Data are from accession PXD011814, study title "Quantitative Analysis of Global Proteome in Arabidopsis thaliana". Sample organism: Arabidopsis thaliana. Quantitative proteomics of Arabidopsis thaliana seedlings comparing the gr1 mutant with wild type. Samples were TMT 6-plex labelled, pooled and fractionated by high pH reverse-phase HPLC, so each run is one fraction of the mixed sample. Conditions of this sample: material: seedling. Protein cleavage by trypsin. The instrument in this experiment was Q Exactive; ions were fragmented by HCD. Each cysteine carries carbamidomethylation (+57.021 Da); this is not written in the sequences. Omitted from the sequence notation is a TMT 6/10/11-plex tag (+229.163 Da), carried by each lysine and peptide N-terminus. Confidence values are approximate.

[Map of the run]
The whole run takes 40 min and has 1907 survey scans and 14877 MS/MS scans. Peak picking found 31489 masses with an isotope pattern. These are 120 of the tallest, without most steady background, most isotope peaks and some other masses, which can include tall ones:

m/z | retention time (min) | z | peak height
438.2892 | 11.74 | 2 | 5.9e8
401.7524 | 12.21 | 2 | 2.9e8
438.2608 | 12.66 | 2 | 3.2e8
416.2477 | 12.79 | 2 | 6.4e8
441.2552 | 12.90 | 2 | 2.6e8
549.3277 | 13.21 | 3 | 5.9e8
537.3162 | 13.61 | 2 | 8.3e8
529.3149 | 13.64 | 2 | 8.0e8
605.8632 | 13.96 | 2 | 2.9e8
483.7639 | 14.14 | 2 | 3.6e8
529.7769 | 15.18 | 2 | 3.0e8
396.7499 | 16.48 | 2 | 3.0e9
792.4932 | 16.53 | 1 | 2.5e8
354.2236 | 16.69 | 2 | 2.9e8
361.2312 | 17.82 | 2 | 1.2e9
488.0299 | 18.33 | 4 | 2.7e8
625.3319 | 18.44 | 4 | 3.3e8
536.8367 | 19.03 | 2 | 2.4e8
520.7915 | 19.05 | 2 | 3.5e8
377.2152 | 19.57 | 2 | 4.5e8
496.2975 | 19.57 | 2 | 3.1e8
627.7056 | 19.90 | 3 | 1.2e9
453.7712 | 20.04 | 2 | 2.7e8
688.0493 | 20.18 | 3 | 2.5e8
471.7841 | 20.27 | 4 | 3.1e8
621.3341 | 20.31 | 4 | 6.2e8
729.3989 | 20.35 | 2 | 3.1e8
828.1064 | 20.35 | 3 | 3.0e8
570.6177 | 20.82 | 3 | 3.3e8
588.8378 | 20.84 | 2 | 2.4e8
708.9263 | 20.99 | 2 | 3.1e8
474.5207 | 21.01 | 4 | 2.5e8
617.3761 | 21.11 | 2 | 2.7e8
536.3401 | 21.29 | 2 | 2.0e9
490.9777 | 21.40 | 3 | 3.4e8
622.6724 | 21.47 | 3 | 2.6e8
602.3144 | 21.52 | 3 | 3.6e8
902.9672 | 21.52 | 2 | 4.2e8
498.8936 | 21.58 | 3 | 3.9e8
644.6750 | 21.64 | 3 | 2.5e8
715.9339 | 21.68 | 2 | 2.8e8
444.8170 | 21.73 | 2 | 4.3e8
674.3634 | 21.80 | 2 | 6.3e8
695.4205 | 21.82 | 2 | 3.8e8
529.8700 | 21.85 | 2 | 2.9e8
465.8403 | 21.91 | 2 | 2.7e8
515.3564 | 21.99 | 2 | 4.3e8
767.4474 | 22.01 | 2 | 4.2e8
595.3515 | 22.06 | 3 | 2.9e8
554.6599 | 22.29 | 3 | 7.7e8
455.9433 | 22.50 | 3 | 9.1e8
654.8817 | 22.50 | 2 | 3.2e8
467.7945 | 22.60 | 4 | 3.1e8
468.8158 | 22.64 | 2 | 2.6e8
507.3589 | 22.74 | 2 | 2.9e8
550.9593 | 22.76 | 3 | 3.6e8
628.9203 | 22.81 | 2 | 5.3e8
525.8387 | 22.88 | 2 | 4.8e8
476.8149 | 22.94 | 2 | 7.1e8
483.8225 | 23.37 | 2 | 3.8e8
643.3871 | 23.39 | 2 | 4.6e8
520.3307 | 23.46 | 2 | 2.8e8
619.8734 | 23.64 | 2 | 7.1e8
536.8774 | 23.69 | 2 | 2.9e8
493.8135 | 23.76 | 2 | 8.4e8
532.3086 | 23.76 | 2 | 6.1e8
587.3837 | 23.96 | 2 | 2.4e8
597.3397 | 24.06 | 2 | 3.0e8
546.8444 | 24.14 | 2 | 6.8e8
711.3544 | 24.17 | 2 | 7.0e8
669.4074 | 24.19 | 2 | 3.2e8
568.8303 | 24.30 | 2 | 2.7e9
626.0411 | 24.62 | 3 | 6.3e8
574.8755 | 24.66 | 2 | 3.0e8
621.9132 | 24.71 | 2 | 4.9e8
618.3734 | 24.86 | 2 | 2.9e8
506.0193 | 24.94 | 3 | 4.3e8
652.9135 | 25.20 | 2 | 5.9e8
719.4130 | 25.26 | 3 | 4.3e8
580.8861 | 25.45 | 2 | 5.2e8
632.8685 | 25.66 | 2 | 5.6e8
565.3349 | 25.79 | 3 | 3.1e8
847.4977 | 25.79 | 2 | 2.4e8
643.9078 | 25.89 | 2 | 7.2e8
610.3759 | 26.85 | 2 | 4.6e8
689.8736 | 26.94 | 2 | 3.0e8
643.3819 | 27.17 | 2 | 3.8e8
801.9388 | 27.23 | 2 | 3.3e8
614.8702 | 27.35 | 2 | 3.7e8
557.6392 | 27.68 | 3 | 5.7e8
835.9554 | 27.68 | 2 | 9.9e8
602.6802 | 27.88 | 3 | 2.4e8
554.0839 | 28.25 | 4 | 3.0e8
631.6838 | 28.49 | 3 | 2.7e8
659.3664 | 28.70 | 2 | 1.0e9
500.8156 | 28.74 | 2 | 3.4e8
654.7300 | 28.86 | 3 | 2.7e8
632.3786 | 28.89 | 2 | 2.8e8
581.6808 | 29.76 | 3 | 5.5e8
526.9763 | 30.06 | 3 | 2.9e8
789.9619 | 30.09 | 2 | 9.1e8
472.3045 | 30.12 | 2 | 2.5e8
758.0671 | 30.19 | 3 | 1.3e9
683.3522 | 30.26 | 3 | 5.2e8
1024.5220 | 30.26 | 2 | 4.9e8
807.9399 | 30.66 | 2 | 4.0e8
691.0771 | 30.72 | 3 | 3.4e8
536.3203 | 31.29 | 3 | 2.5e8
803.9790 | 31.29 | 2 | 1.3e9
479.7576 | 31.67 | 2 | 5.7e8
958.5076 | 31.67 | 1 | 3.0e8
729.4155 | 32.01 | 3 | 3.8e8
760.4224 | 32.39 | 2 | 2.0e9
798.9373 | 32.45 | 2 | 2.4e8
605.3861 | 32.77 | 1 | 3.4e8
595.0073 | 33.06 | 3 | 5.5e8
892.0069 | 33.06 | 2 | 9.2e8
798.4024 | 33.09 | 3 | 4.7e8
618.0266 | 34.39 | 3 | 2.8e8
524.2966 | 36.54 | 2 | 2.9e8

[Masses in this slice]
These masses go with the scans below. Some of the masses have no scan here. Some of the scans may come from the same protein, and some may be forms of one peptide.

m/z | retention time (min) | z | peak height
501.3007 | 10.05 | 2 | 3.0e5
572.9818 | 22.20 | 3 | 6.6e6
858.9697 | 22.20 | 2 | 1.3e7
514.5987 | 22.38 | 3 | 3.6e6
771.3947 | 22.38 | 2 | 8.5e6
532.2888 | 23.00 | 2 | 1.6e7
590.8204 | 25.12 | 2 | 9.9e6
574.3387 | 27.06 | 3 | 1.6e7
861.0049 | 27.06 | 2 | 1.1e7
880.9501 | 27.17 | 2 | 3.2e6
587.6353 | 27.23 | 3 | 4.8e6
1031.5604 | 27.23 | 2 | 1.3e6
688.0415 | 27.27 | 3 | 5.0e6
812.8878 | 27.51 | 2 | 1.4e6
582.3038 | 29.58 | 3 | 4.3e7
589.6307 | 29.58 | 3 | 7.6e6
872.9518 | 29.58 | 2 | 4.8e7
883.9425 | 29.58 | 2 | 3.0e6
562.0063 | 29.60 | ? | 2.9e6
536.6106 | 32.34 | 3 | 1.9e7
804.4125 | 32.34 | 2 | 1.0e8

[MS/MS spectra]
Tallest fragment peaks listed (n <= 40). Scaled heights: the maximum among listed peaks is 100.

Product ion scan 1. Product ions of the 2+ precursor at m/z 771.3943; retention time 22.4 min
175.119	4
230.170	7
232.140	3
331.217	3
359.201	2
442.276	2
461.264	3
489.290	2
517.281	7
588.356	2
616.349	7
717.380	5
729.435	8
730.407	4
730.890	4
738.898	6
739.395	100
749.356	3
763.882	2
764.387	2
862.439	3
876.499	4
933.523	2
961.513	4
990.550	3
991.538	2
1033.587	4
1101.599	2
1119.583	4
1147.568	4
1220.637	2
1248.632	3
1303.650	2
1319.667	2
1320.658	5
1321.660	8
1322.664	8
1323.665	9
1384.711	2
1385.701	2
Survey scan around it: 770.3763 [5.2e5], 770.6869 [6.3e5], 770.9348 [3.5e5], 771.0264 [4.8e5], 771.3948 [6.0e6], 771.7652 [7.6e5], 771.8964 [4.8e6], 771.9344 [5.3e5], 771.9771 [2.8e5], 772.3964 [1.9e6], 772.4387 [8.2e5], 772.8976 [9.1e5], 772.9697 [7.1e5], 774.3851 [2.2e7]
Peak assignments:
175.119: y1 +R
331.217: b1 +T
517.281: b3 +GE
616.349: b4 +V
729.435: b5 +I
876.499: b6 +F
933.523: b7 +G
990.550: b8 +G
1119.583: b9 +E
1220.637: b10 +T
359.201: y3-CH4SO
749.356: y7-CH4SO
862.439: y8-CH4SO
961.513: y9-CH4SO
1147.568: y11-CH4SO
489.290: a3
588.356: a4
739.395: p-CH4SO 2+
230.170: intact tag
Leading candidate: TGEVIFGGETM[+15.9949]R (near certain, 99%)
Source protein: Photosystem II CP43 reaction center protein (psbC, P56778)

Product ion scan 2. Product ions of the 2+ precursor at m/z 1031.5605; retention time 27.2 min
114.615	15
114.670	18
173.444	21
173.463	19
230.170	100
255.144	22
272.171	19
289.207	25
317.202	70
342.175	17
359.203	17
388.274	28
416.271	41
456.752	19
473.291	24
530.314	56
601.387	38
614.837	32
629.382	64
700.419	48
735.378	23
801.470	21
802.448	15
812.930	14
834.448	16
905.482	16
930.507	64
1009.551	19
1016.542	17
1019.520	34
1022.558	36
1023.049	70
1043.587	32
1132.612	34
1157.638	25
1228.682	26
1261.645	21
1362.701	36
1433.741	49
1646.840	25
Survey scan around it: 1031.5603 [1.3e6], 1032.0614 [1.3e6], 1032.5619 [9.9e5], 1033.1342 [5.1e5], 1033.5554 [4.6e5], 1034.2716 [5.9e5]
Peak assignments:
272.171: y2 +PR
359.203: y3 +S
735.378: y6 +NYV
834.448: y7 +V
905.482: y8 +A
1019.520: y9 +N
1132.612: y10 +I
1261.645: y11 +E
1362.701: y12 +T
1433.741: y13 +A
1646.840: y16 +GGV
317.202: b1 +S
416.271: b2 +V
473.291: b3 +G
530.314: b4 +G
629.382: b5 +V
700.419: b6 +A
801.470: b7 +T
930.507: b8 +E
1043.587: b9 +I
1157.638: b10 +N
1228.682: b11 +A
255.144: y2-NH3
342.175: y3-NH3
289.207: a1
388.274: a2
601.387: a5
1022.558: p-H2O 2+
1023.049: p-NH3 2+
230.170: intact tag
Leading candidate: SVGGVATEINAVNYVSPR (near certain, 99%)
Source protein: Photosystem II CP43 reaction center protein (psbC, P56778)

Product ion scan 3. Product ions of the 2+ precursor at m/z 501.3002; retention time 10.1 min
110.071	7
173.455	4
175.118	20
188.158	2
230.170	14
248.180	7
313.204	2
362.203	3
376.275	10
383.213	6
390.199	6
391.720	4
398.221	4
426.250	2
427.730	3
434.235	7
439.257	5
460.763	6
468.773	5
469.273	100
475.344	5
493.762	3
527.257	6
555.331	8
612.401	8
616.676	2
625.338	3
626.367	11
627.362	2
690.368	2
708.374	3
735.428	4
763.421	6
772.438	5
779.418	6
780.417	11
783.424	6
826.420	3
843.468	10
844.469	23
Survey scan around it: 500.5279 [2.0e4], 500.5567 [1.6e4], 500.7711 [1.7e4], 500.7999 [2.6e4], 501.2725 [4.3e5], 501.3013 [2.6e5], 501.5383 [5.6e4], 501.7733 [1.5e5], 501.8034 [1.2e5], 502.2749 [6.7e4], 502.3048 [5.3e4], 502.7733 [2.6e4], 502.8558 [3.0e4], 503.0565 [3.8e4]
Peak assignments: none made
Leading candidate: no reliable match

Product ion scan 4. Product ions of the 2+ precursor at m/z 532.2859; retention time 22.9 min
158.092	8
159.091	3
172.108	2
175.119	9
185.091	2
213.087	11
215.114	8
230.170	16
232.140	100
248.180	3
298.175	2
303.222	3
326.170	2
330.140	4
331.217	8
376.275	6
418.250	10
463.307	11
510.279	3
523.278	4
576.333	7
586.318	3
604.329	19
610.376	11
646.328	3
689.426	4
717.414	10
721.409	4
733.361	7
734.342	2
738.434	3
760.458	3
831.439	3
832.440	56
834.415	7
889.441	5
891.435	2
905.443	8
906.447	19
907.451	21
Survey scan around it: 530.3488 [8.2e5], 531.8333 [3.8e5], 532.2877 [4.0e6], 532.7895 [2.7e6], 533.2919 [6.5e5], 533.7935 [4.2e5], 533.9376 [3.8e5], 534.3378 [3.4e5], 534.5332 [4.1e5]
Peak assignments:
175.119: y1 +R
232.140: y2 +G
646.328: y5 +WLD
733.361: y6 +S
331.217: b1 +T
418.250: b2 +S
604.329: b3 +W
717.414: b4 +L
832.440: b5 +D
158.092: y1-NH3
215.114: y2-NH3
330.140: y3-NH3
586.318: b3-H2O
303.222: a1
576.333: a3
159.091: Imm-W
230.170: intact tag
Leading candidate: TSWLDGR (very likely, 90%)
Source protein: Photosynthetic NDH subunit of lumenal location 5, chloroplastic (PNSL5, Q9ASS6) (or a close relative)

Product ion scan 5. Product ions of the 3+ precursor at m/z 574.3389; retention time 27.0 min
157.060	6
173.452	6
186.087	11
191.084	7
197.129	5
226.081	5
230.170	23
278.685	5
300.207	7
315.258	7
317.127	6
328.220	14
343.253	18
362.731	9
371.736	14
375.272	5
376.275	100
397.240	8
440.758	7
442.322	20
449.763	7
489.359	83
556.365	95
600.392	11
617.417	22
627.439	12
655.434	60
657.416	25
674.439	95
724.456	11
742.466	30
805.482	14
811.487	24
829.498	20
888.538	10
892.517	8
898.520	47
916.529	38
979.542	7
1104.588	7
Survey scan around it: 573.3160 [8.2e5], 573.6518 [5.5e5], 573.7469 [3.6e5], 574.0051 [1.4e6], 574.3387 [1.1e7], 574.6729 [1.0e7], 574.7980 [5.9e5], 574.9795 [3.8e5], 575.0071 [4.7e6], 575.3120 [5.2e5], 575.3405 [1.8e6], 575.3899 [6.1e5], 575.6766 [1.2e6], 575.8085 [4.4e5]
Peak assignments:
376.275: y1 +K
489.359: y2 +L
617.417: y3 +Q
674.439: y4 +G
805.482: y5 +M
892.517: y6 +S
979.542: y7 +S
343.253: b1 +I
442.322: b2 +V
556.365: b3 +N
655.434: b4 +V
742.466: b5 +S
829.498: b6 +S
916.529: b7 +S
1104.588: b9 +MG
600.392: y3-NH3
657.416: y4-NH3
724.456: b5-H2O
811.487: b6-H2O
898.520: b7-H2O
315.258: a1
627.439: a4
888.538: a7
186.087: int(GQ)
317.127: int(MGQ)
230.170: intact tag
Leading candidate: IVNVSSSMGQLK (near certain, 99%)
Source protein: (+)-neomenthol dehydrogenase (SDR1, Q9M2E2)

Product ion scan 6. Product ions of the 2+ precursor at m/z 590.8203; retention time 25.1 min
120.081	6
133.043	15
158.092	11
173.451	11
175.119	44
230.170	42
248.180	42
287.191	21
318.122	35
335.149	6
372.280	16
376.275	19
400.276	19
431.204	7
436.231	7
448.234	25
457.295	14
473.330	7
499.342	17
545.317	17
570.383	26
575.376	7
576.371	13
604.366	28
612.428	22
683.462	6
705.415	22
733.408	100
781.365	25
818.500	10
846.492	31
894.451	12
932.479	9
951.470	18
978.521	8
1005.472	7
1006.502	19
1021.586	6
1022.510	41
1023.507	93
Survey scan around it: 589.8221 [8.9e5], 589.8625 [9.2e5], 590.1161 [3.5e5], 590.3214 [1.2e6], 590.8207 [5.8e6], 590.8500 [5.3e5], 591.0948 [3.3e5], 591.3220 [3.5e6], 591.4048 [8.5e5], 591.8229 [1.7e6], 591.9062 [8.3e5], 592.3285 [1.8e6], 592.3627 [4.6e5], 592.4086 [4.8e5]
Peak assignments:
175.119: y1 +R
335.149: y2 +C
448.234: y3 +I
781.365: y6 +GFE
894.451: y7 +I
287.191: b1 +G
400.276: b2 +I
457.295: b3 +G
604.366: b4 +F
733.408: b5 +E
846.492: b6 +I
158.092: y1-NH3
318.122: y2-NH3
431.204: y3-NH3
372.280: a2
576.371: a4
705.415: a5
818.500: a6
120.081: Imm-F
133.043: Imm-C(cam)
230.170: intact tag
Leading candidate: GIGFEICR (near certain, 99%)
Source protein: (+)-neomenthol dehydrogenase (SDR1, Q9M2E2) (or a close relative)

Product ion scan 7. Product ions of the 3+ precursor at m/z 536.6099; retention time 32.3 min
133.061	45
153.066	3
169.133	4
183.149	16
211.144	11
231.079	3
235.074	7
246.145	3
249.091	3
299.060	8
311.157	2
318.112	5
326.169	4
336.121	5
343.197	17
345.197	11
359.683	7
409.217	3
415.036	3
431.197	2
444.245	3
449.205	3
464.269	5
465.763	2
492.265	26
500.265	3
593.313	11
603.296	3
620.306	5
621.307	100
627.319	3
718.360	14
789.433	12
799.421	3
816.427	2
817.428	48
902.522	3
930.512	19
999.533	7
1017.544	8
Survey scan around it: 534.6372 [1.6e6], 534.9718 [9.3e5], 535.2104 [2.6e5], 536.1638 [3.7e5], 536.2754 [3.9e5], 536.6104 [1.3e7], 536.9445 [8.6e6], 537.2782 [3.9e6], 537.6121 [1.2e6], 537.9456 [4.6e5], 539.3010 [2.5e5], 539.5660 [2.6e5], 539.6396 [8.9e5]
Peak assignments:
133.061: y1 +N
246.145: y2 +L
343.197: y3 +P
444.245: y4 +T
345.197: b1 +D
492.265: b2 +F
621.307: b3 +E
718.360: b4 +P
817.428: b5 +V
930.512: b6 +L
1017.544: b7 +S
326.169: y3-NH3
603.296: b3-H2O
799.421: b5-H2O
999.533: b7-H2O
464.269: a2
593.313: a3
789.433: a5
902.522: a6
183.149: int(PL-CO)
211.144: int(PL)
231.079: int(M[+15.9949]T-H2O)
235.074: int(SM[+15.9949])
249.091: int(M[+15.9949]T)
318.112: int(SM[+15.9949]T-H2O)
336.121: int(SM[+15.9949]T)
449.205: int(LSM[+15.9949]T)
Leading candidate: DFEPVLSM[+15.9949]TPLN (near certain, 99%)
Source protein: Photosystem II CP43 reaction center protein (psbC, P56778)

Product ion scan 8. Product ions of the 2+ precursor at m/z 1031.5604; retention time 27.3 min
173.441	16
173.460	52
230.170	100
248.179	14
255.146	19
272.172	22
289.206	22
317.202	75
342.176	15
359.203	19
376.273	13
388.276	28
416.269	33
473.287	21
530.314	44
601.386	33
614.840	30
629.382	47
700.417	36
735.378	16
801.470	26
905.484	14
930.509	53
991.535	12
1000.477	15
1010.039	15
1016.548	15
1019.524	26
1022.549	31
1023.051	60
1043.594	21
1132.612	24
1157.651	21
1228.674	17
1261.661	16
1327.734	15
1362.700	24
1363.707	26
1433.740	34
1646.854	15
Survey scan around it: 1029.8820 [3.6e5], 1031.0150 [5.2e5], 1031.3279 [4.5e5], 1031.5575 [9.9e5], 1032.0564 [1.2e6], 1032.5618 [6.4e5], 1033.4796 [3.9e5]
The same precursor as scan 2 and at about the same time. The peaks in common include that scan's y6, y8, y9, y10, y11, y12, y13 and y16.
Peak assignments:
272.172: y2 +PR
359.203: y3 +S
735.378: y6 +NYV
905.484: y8 +AV
1019.524: y9 +N
1132.612: y10 +I
1261.661: y11 +E
1362.700: y12 +T
1433.740: y13 +A
1646.854: y16 +GGV
317.202: b1 +S
416.269: b2 +V
473.287: b3 +G
530.314: b4 +G
629.382: b5 +V
700.417: b6 +A
801.470: b7 +T
930.509: b8 +E
1043.594: b9 +I
1228.674: b11 +NA
1327.734: b12 +V
255.146: y2-NH3
342.176: y3-NH3
289.206: a1
388.276: a2
601.386: a5
1022.549: p-H2O 2+
1023.051: p-NH3 2+
230.170: intact tag
1363.707: y12 isotope
Leading candidate: SVGGVATEINAVNYVSPR (near certain, 99%)
Source protein: Photosystem II CP43 reaction center protein (psbC, P56778)

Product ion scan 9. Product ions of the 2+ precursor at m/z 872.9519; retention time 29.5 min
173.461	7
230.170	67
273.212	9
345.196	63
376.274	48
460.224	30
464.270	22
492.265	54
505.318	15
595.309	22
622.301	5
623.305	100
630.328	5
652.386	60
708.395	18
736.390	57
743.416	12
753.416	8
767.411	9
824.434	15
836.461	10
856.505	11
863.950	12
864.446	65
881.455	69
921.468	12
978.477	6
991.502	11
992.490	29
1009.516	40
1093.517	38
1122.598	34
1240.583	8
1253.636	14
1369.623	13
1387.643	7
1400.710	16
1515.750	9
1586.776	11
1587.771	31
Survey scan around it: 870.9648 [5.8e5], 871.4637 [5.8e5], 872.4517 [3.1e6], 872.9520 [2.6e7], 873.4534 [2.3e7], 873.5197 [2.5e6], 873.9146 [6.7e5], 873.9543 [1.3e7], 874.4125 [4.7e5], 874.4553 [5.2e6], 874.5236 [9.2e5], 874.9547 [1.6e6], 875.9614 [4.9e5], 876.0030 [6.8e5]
Peak assignments:
376.274: y1 +K
505.318: y2 +E
652.386: y3 +F
767.411: y4 +D
824.434: y5 +G
881.455: y6 +G
1009.516: y7 +Q
1122.598: y8 +I
1253.636: y9 +M
1400.710: y10 +F
345.196: b1 +D
492.265: b2 +F
623.305: b3 +M
736.390: b4 +I
864.446: b5 +Q
921.468: b6 +G
1093.517: b8 +GD
1240.583: b9 +F
1369.623: b10 +E
991.502: y7-H2O
992.490: y7-NH3
464.270: a2
595.309: a3
708.395: a4
863.950: p-H2O 2+
230.170: intact tag
Leading candidate: DFMIQGGDFEK (near certain, 99%)
Source protein: Photosynthetic NDH subunit of lumenal location 5, chloroplastic (PNSL5, Q9ASS6)

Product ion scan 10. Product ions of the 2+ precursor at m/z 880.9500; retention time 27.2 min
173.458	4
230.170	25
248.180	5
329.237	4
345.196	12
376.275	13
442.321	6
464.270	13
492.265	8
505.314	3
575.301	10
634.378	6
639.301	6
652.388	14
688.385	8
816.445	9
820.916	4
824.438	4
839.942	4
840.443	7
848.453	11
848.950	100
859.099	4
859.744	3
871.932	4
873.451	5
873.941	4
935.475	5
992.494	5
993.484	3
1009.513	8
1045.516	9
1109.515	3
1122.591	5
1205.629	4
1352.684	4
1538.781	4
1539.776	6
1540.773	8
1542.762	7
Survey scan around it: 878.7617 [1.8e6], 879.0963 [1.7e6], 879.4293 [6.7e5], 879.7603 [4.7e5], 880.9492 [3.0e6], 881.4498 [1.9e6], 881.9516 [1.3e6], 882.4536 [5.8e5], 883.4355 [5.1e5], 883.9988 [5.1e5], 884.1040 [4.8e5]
Compared with scan 9, the neutral mass is about 16.00 Da heavier. The peaks in common include scan 9's b1, b2, y1, y2, y3, y5, y7 and y8. Moved by the same mass: scan 9's b3 to 639.301, b8 to 1109.515.
Peak assignments:
376.275: y1 +K
505.314: y2 +E
652.388: y3 +F
824.438: y5 +GD
1009.513: y7 +QG
1122.591: y8 +I
345.196: b1 +D
492.265: b2 +F
639.301: b3 +M[+15.9949]
1109.515: b8
634.378: y3-H2O
992.494: y7-NH3
1205.629: y9-CH4SO
575.301: b3-CH4SO
688.385: b4-CH4SO
816.445: b5-CH4SO
1045.516: b8-CH4SO
464.270: a2
848.950: p-CH4SO 2+
871.932: p-H2O 2+
230.170: intact tag
Leading candidate: DFM[+15.9949]IQGGDFEK (near certain, 99%)
Source protein: Photosynthetic NDH subunit of lumenal location 5, chloroplastic (PNSL5, Q9ASS6)

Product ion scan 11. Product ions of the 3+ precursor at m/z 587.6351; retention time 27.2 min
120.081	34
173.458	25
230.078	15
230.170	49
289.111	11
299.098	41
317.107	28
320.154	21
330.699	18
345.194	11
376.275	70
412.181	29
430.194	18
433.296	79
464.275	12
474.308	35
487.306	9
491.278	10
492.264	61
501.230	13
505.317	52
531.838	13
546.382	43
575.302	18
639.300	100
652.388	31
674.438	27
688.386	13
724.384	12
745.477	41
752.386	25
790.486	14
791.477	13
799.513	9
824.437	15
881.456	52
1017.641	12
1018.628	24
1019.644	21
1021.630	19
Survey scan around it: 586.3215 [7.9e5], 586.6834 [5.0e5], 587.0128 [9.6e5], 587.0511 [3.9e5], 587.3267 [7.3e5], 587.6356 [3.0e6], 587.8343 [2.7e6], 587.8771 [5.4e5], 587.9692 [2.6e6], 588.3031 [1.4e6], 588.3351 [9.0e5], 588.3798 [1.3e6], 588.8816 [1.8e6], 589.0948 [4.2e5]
Same neutral mass as scan 10, at another charge and at about the same time. The peaks in common include that scan's b1, b2, b3, y1, y2, y3 and y5.
Peak assignments:
376.275: y1 +K
505.317: y2 +E
652.388: y3 +F
824.437: y5 +GD
881.456: y6 +G
345.194: b1 +D
492.264: b2 +F
639.300: b3 +M[+15.9949]
752.386: b4 +I
487.306: y2-H2O
575.302: b3-CH4SO
688.386: b4-CH4SO
464.275: a2
230.078: int(GGD)
120.081: Imm-F
230.170: intact tag
Leading candidate: DFM[+15.9949]IQGGDFEK (near certain, 99%)
Source protein: Photosynthetic NDH subunit of lumenal location 5, chloroplastic (PNSL5, Q9ASS6)

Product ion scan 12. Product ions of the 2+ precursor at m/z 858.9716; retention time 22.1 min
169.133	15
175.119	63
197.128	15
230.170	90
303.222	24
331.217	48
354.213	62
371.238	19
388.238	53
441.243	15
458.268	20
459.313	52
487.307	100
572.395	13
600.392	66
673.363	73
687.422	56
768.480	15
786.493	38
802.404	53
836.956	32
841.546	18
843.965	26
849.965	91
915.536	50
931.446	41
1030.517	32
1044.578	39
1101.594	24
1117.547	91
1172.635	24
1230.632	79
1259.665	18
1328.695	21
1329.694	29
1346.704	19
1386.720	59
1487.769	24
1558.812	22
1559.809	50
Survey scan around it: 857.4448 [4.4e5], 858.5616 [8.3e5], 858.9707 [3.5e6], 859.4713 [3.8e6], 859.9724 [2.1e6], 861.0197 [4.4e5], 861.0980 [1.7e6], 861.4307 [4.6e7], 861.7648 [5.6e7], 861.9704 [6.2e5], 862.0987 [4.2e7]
Peak assignments:
175.119: y1 +R
371.238: y3 +PV
458.268: y4 +S
673.363: y7 +GAS
802.404: y8 +E
931.446: y9 +E
1030.517: y10 +V
1117.547: y11 +S
1230.632: y12 +L
1329.694: y13 +V
1386.720: y14 +G
331.217: b1 +T
388.238: b2 +G
487.307: b3 +V
600.392: b4 +L
687.422: b5 +S
786.493: b6 +V
915.536: b7 +E
1044.578: b8 +E
1101.594: b9 +G
1172.635: b10 +A
1259.665: b11 +S
1346.704: b12 +S
354.213: y3-NH3
441.243: y4-NH3
768.480: b6-H2O
1328.695: b12-H2O
303.222: a1
459.313: a3
572.395: a4
849.965: p-H2O 2+
169.133: int(PV-CO)
197.128: int(PV)
230.170: intact tag
Leading candidate: TGVLSVEEGASSPVR (near certain, 99%)
Source protein: (+)-neomenthol dehydrogenase (SDR1, Q9M2E2)

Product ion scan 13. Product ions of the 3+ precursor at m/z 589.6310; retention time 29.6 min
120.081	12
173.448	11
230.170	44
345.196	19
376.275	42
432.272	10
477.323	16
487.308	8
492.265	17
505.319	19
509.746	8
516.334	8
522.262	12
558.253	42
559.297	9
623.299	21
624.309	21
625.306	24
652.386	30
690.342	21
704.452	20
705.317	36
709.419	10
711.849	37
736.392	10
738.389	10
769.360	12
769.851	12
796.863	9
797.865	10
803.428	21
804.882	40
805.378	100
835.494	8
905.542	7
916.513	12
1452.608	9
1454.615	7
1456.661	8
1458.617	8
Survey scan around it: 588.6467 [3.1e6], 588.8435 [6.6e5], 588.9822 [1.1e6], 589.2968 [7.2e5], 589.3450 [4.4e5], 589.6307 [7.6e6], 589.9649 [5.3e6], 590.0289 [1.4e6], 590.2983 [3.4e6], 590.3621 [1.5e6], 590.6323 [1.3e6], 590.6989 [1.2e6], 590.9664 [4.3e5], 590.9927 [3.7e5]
Against scan 9, this peptide measures about 21.98 Da heavier. Shared peaks include scan 9's b1, b2, b3, b4, y1, y2 and y3.
Peak assignments:
376.275: y1 +K
505.319: y2 +E
652.386: y3 +F
711.849: y10 2+
345.196: b1 +D
492.265: b2 +F
623.299: b3 +M
736.392: b4 +I
487.308: y2-H2O
120.081: Imm-F
230.170: intact tag
Leading candidate: DFMIQGGDFEK with a sodium ion in place of a proton (+21.982 Da) (unlocalised) (very likely, 90%)
Source protein: Photosynthetic NDH subunit of lumenal location 5, chloroplastic (PNSL5, Q9ASS6)

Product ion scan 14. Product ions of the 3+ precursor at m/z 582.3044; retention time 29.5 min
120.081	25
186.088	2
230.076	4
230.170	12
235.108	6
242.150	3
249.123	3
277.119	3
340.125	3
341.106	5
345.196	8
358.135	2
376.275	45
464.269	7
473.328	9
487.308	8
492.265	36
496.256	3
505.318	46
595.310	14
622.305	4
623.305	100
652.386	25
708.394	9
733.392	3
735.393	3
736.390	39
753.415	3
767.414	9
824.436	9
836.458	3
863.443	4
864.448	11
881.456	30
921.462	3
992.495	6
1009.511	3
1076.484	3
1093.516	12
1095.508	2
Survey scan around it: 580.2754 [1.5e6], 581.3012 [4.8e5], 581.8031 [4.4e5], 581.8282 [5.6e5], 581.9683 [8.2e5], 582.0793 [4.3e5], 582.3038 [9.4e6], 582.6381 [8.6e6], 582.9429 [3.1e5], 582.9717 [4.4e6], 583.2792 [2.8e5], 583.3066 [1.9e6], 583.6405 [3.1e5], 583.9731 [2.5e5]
The same neutral mass as scan 9, at another charge and at about the same time. Shared peaks include scan 9's b8, y1, y2, y3, y4, y5, y6 and y7.
Peak assignments:
376.275: y1 +K
505.318: y2 +E
652.386: y3 +F
767.414: y4 +D
824.436: y5 +G
881.456: y6 +G
1009.511: y7 +Q
345.196: b1 +D
492.265: b2 +F
623.305: b3 +M
736.390: b4 +I
864.448: b5 +Q
921.462: b6 +G
1093.516: b8 +GD
487.308: y2-H2O
863.443: y6-H2O
992.495: y7-NH3
496.256: y7-H2O 2+
1076.484: b8-NH3
464.269: a2
595.310: a3
708.394: a4
836.458: a5
186.088: int(QG)
230.076: int(GGD)
242.150: int(IQ)
249.123: int(FE-CO)
277.119: int(FE)
358.135: int(QGGD)
120.081: Imm-F
230.170: intact tag
Leading candidate: DFMIQGGDFEK (near certain, 99%)
Source protein: Photosynthetic NDH subunit of lumenal location 5, chloroplastic (PNSL5, Q9ASS6)

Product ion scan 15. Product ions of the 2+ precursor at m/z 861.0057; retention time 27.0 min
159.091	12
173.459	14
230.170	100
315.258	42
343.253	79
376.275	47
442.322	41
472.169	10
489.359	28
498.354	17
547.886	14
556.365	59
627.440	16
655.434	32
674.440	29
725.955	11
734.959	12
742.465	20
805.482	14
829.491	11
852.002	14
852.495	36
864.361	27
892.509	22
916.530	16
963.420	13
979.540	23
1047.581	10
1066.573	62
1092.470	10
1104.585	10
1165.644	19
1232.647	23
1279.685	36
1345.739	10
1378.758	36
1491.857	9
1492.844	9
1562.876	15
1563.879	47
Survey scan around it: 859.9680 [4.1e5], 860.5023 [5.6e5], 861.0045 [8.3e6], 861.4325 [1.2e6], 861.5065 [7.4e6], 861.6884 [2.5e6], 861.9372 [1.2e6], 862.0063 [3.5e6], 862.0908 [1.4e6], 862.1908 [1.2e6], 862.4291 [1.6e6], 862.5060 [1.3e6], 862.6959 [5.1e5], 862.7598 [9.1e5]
Same neutral mass as scan 5, at another charge and at about the same time. Shared peaks include that scan's b7, b9, y1, y2, y4, y5, y6 and y7.
Peak assignments:
376.275: y1 +K
489.359: y2 +L
674.440: y4 +GQ
805.482: y5 +M
892.509: y6 +S
979.540: y7 +S
1066.573: y8 +S
1165.644: y9 +V
1279.685: y10 +N
1378.758: y11 +V
343.253: b1 +I
442.322: b2 +V
556.365: b3 +N
655.434: b4 +V
742.465: b5 +S
829.491: b6 +S
916.530: b7 +S
1104.585: b9 +MG
1232.647: b10 +Q
1345.739: b11 +L
315.258: a1
627.440: a4
852.002: p-H2O 2+
852.495: p-NH3 2+
230.170: intact tag
Leading candidate: IVNVSSSMGQLK (near certain, 99%)
Source protein: (+)-neomenthol dehydrogenase (SDR1, Q9M2E2)

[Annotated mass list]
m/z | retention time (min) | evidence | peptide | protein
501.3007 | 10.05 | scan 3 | unassigned | -
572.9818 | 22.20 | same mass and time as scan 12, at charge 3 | TGVLSVEEGASSPVR | SDR1
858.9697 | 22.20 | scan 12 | TGVLSVEEGASSPVR | SDR1
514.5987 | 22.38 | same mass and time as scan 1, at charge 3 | TGEVIFGGETM[+15.9949]R | psbC
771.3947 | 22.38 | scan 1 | TGEVIFGGETM[+15.9949]R | psbC
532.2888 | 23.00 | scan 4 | TSWLDGR | PNSL5 (or a close relative)
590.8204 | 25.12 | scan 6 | GIGFEICR | SDR1 (or a close relative)
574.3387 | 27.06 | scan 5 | IVNVSSSMGQLK | SDR1
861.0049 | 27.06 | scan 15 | IVNVSSSMGQLK | SDR1
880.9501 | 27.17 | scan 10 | DFM[+15.9949]IQGGDFEK | PNSL5
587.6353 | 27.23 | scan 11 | DFM[+15.9949]IQGGDFEK | PNSL5
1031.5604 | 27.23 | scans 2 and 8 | SVGGVATEINAVNYVSPR | psbC
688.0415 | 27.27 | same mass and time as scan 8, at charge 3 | SVGGVATEINAVNYVSPR | psbC
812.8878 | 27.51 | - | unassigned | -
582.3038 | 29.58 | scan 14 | DFMIQGGDFEK | PNSL5
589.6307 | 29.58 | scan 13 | DFMIQGGDFEK with a sodium ion in place of a proton (+21.982 Da); the site is not settled | PNSL5
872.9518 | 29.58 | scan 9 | DFMIQGGDFEK | PNSL5
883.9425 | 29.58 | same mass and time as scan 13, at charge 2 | DFMIQGGDFEK + a sodium ion in place of a proton (+21.982 Da) (site open) | PNSL5
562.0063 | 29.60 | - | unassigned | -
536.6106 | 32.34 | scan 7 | DFEPVLSM[+15.9949]TPLN | psbC
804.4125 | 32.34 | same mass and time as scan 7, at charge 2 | DFEPVLSM[+15.9949]TPLN | psbC

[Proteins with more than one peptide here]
- Scans 1, 2, 7 and 8: 3 peptides of Photosystem II CP43 reaction center protein (psbC, P56778). These scans cover residues 346-357, 406-423 and 462-473 of its 473 residues.
- Scans 4, 9, 10, 11, 13 and 14: 2 peptides of Photosynthetic NDH subunit of lumenal location 5, chloroplastic (PNSL5, Q9ASS6). These scans cover residues 148-158 and 208-214 of its 259 residues. 1 of the peptides could also come from a close relative.
- Scans 5, 6, 12 and 15: 3 peptides of (+)-neomenthol dehydrogenase (SDR1, Q9M2E2). These scans cover residues 17-24, 159-170 and 259-273 of its 296 residues. 1 of the peptides could also come from a close relative.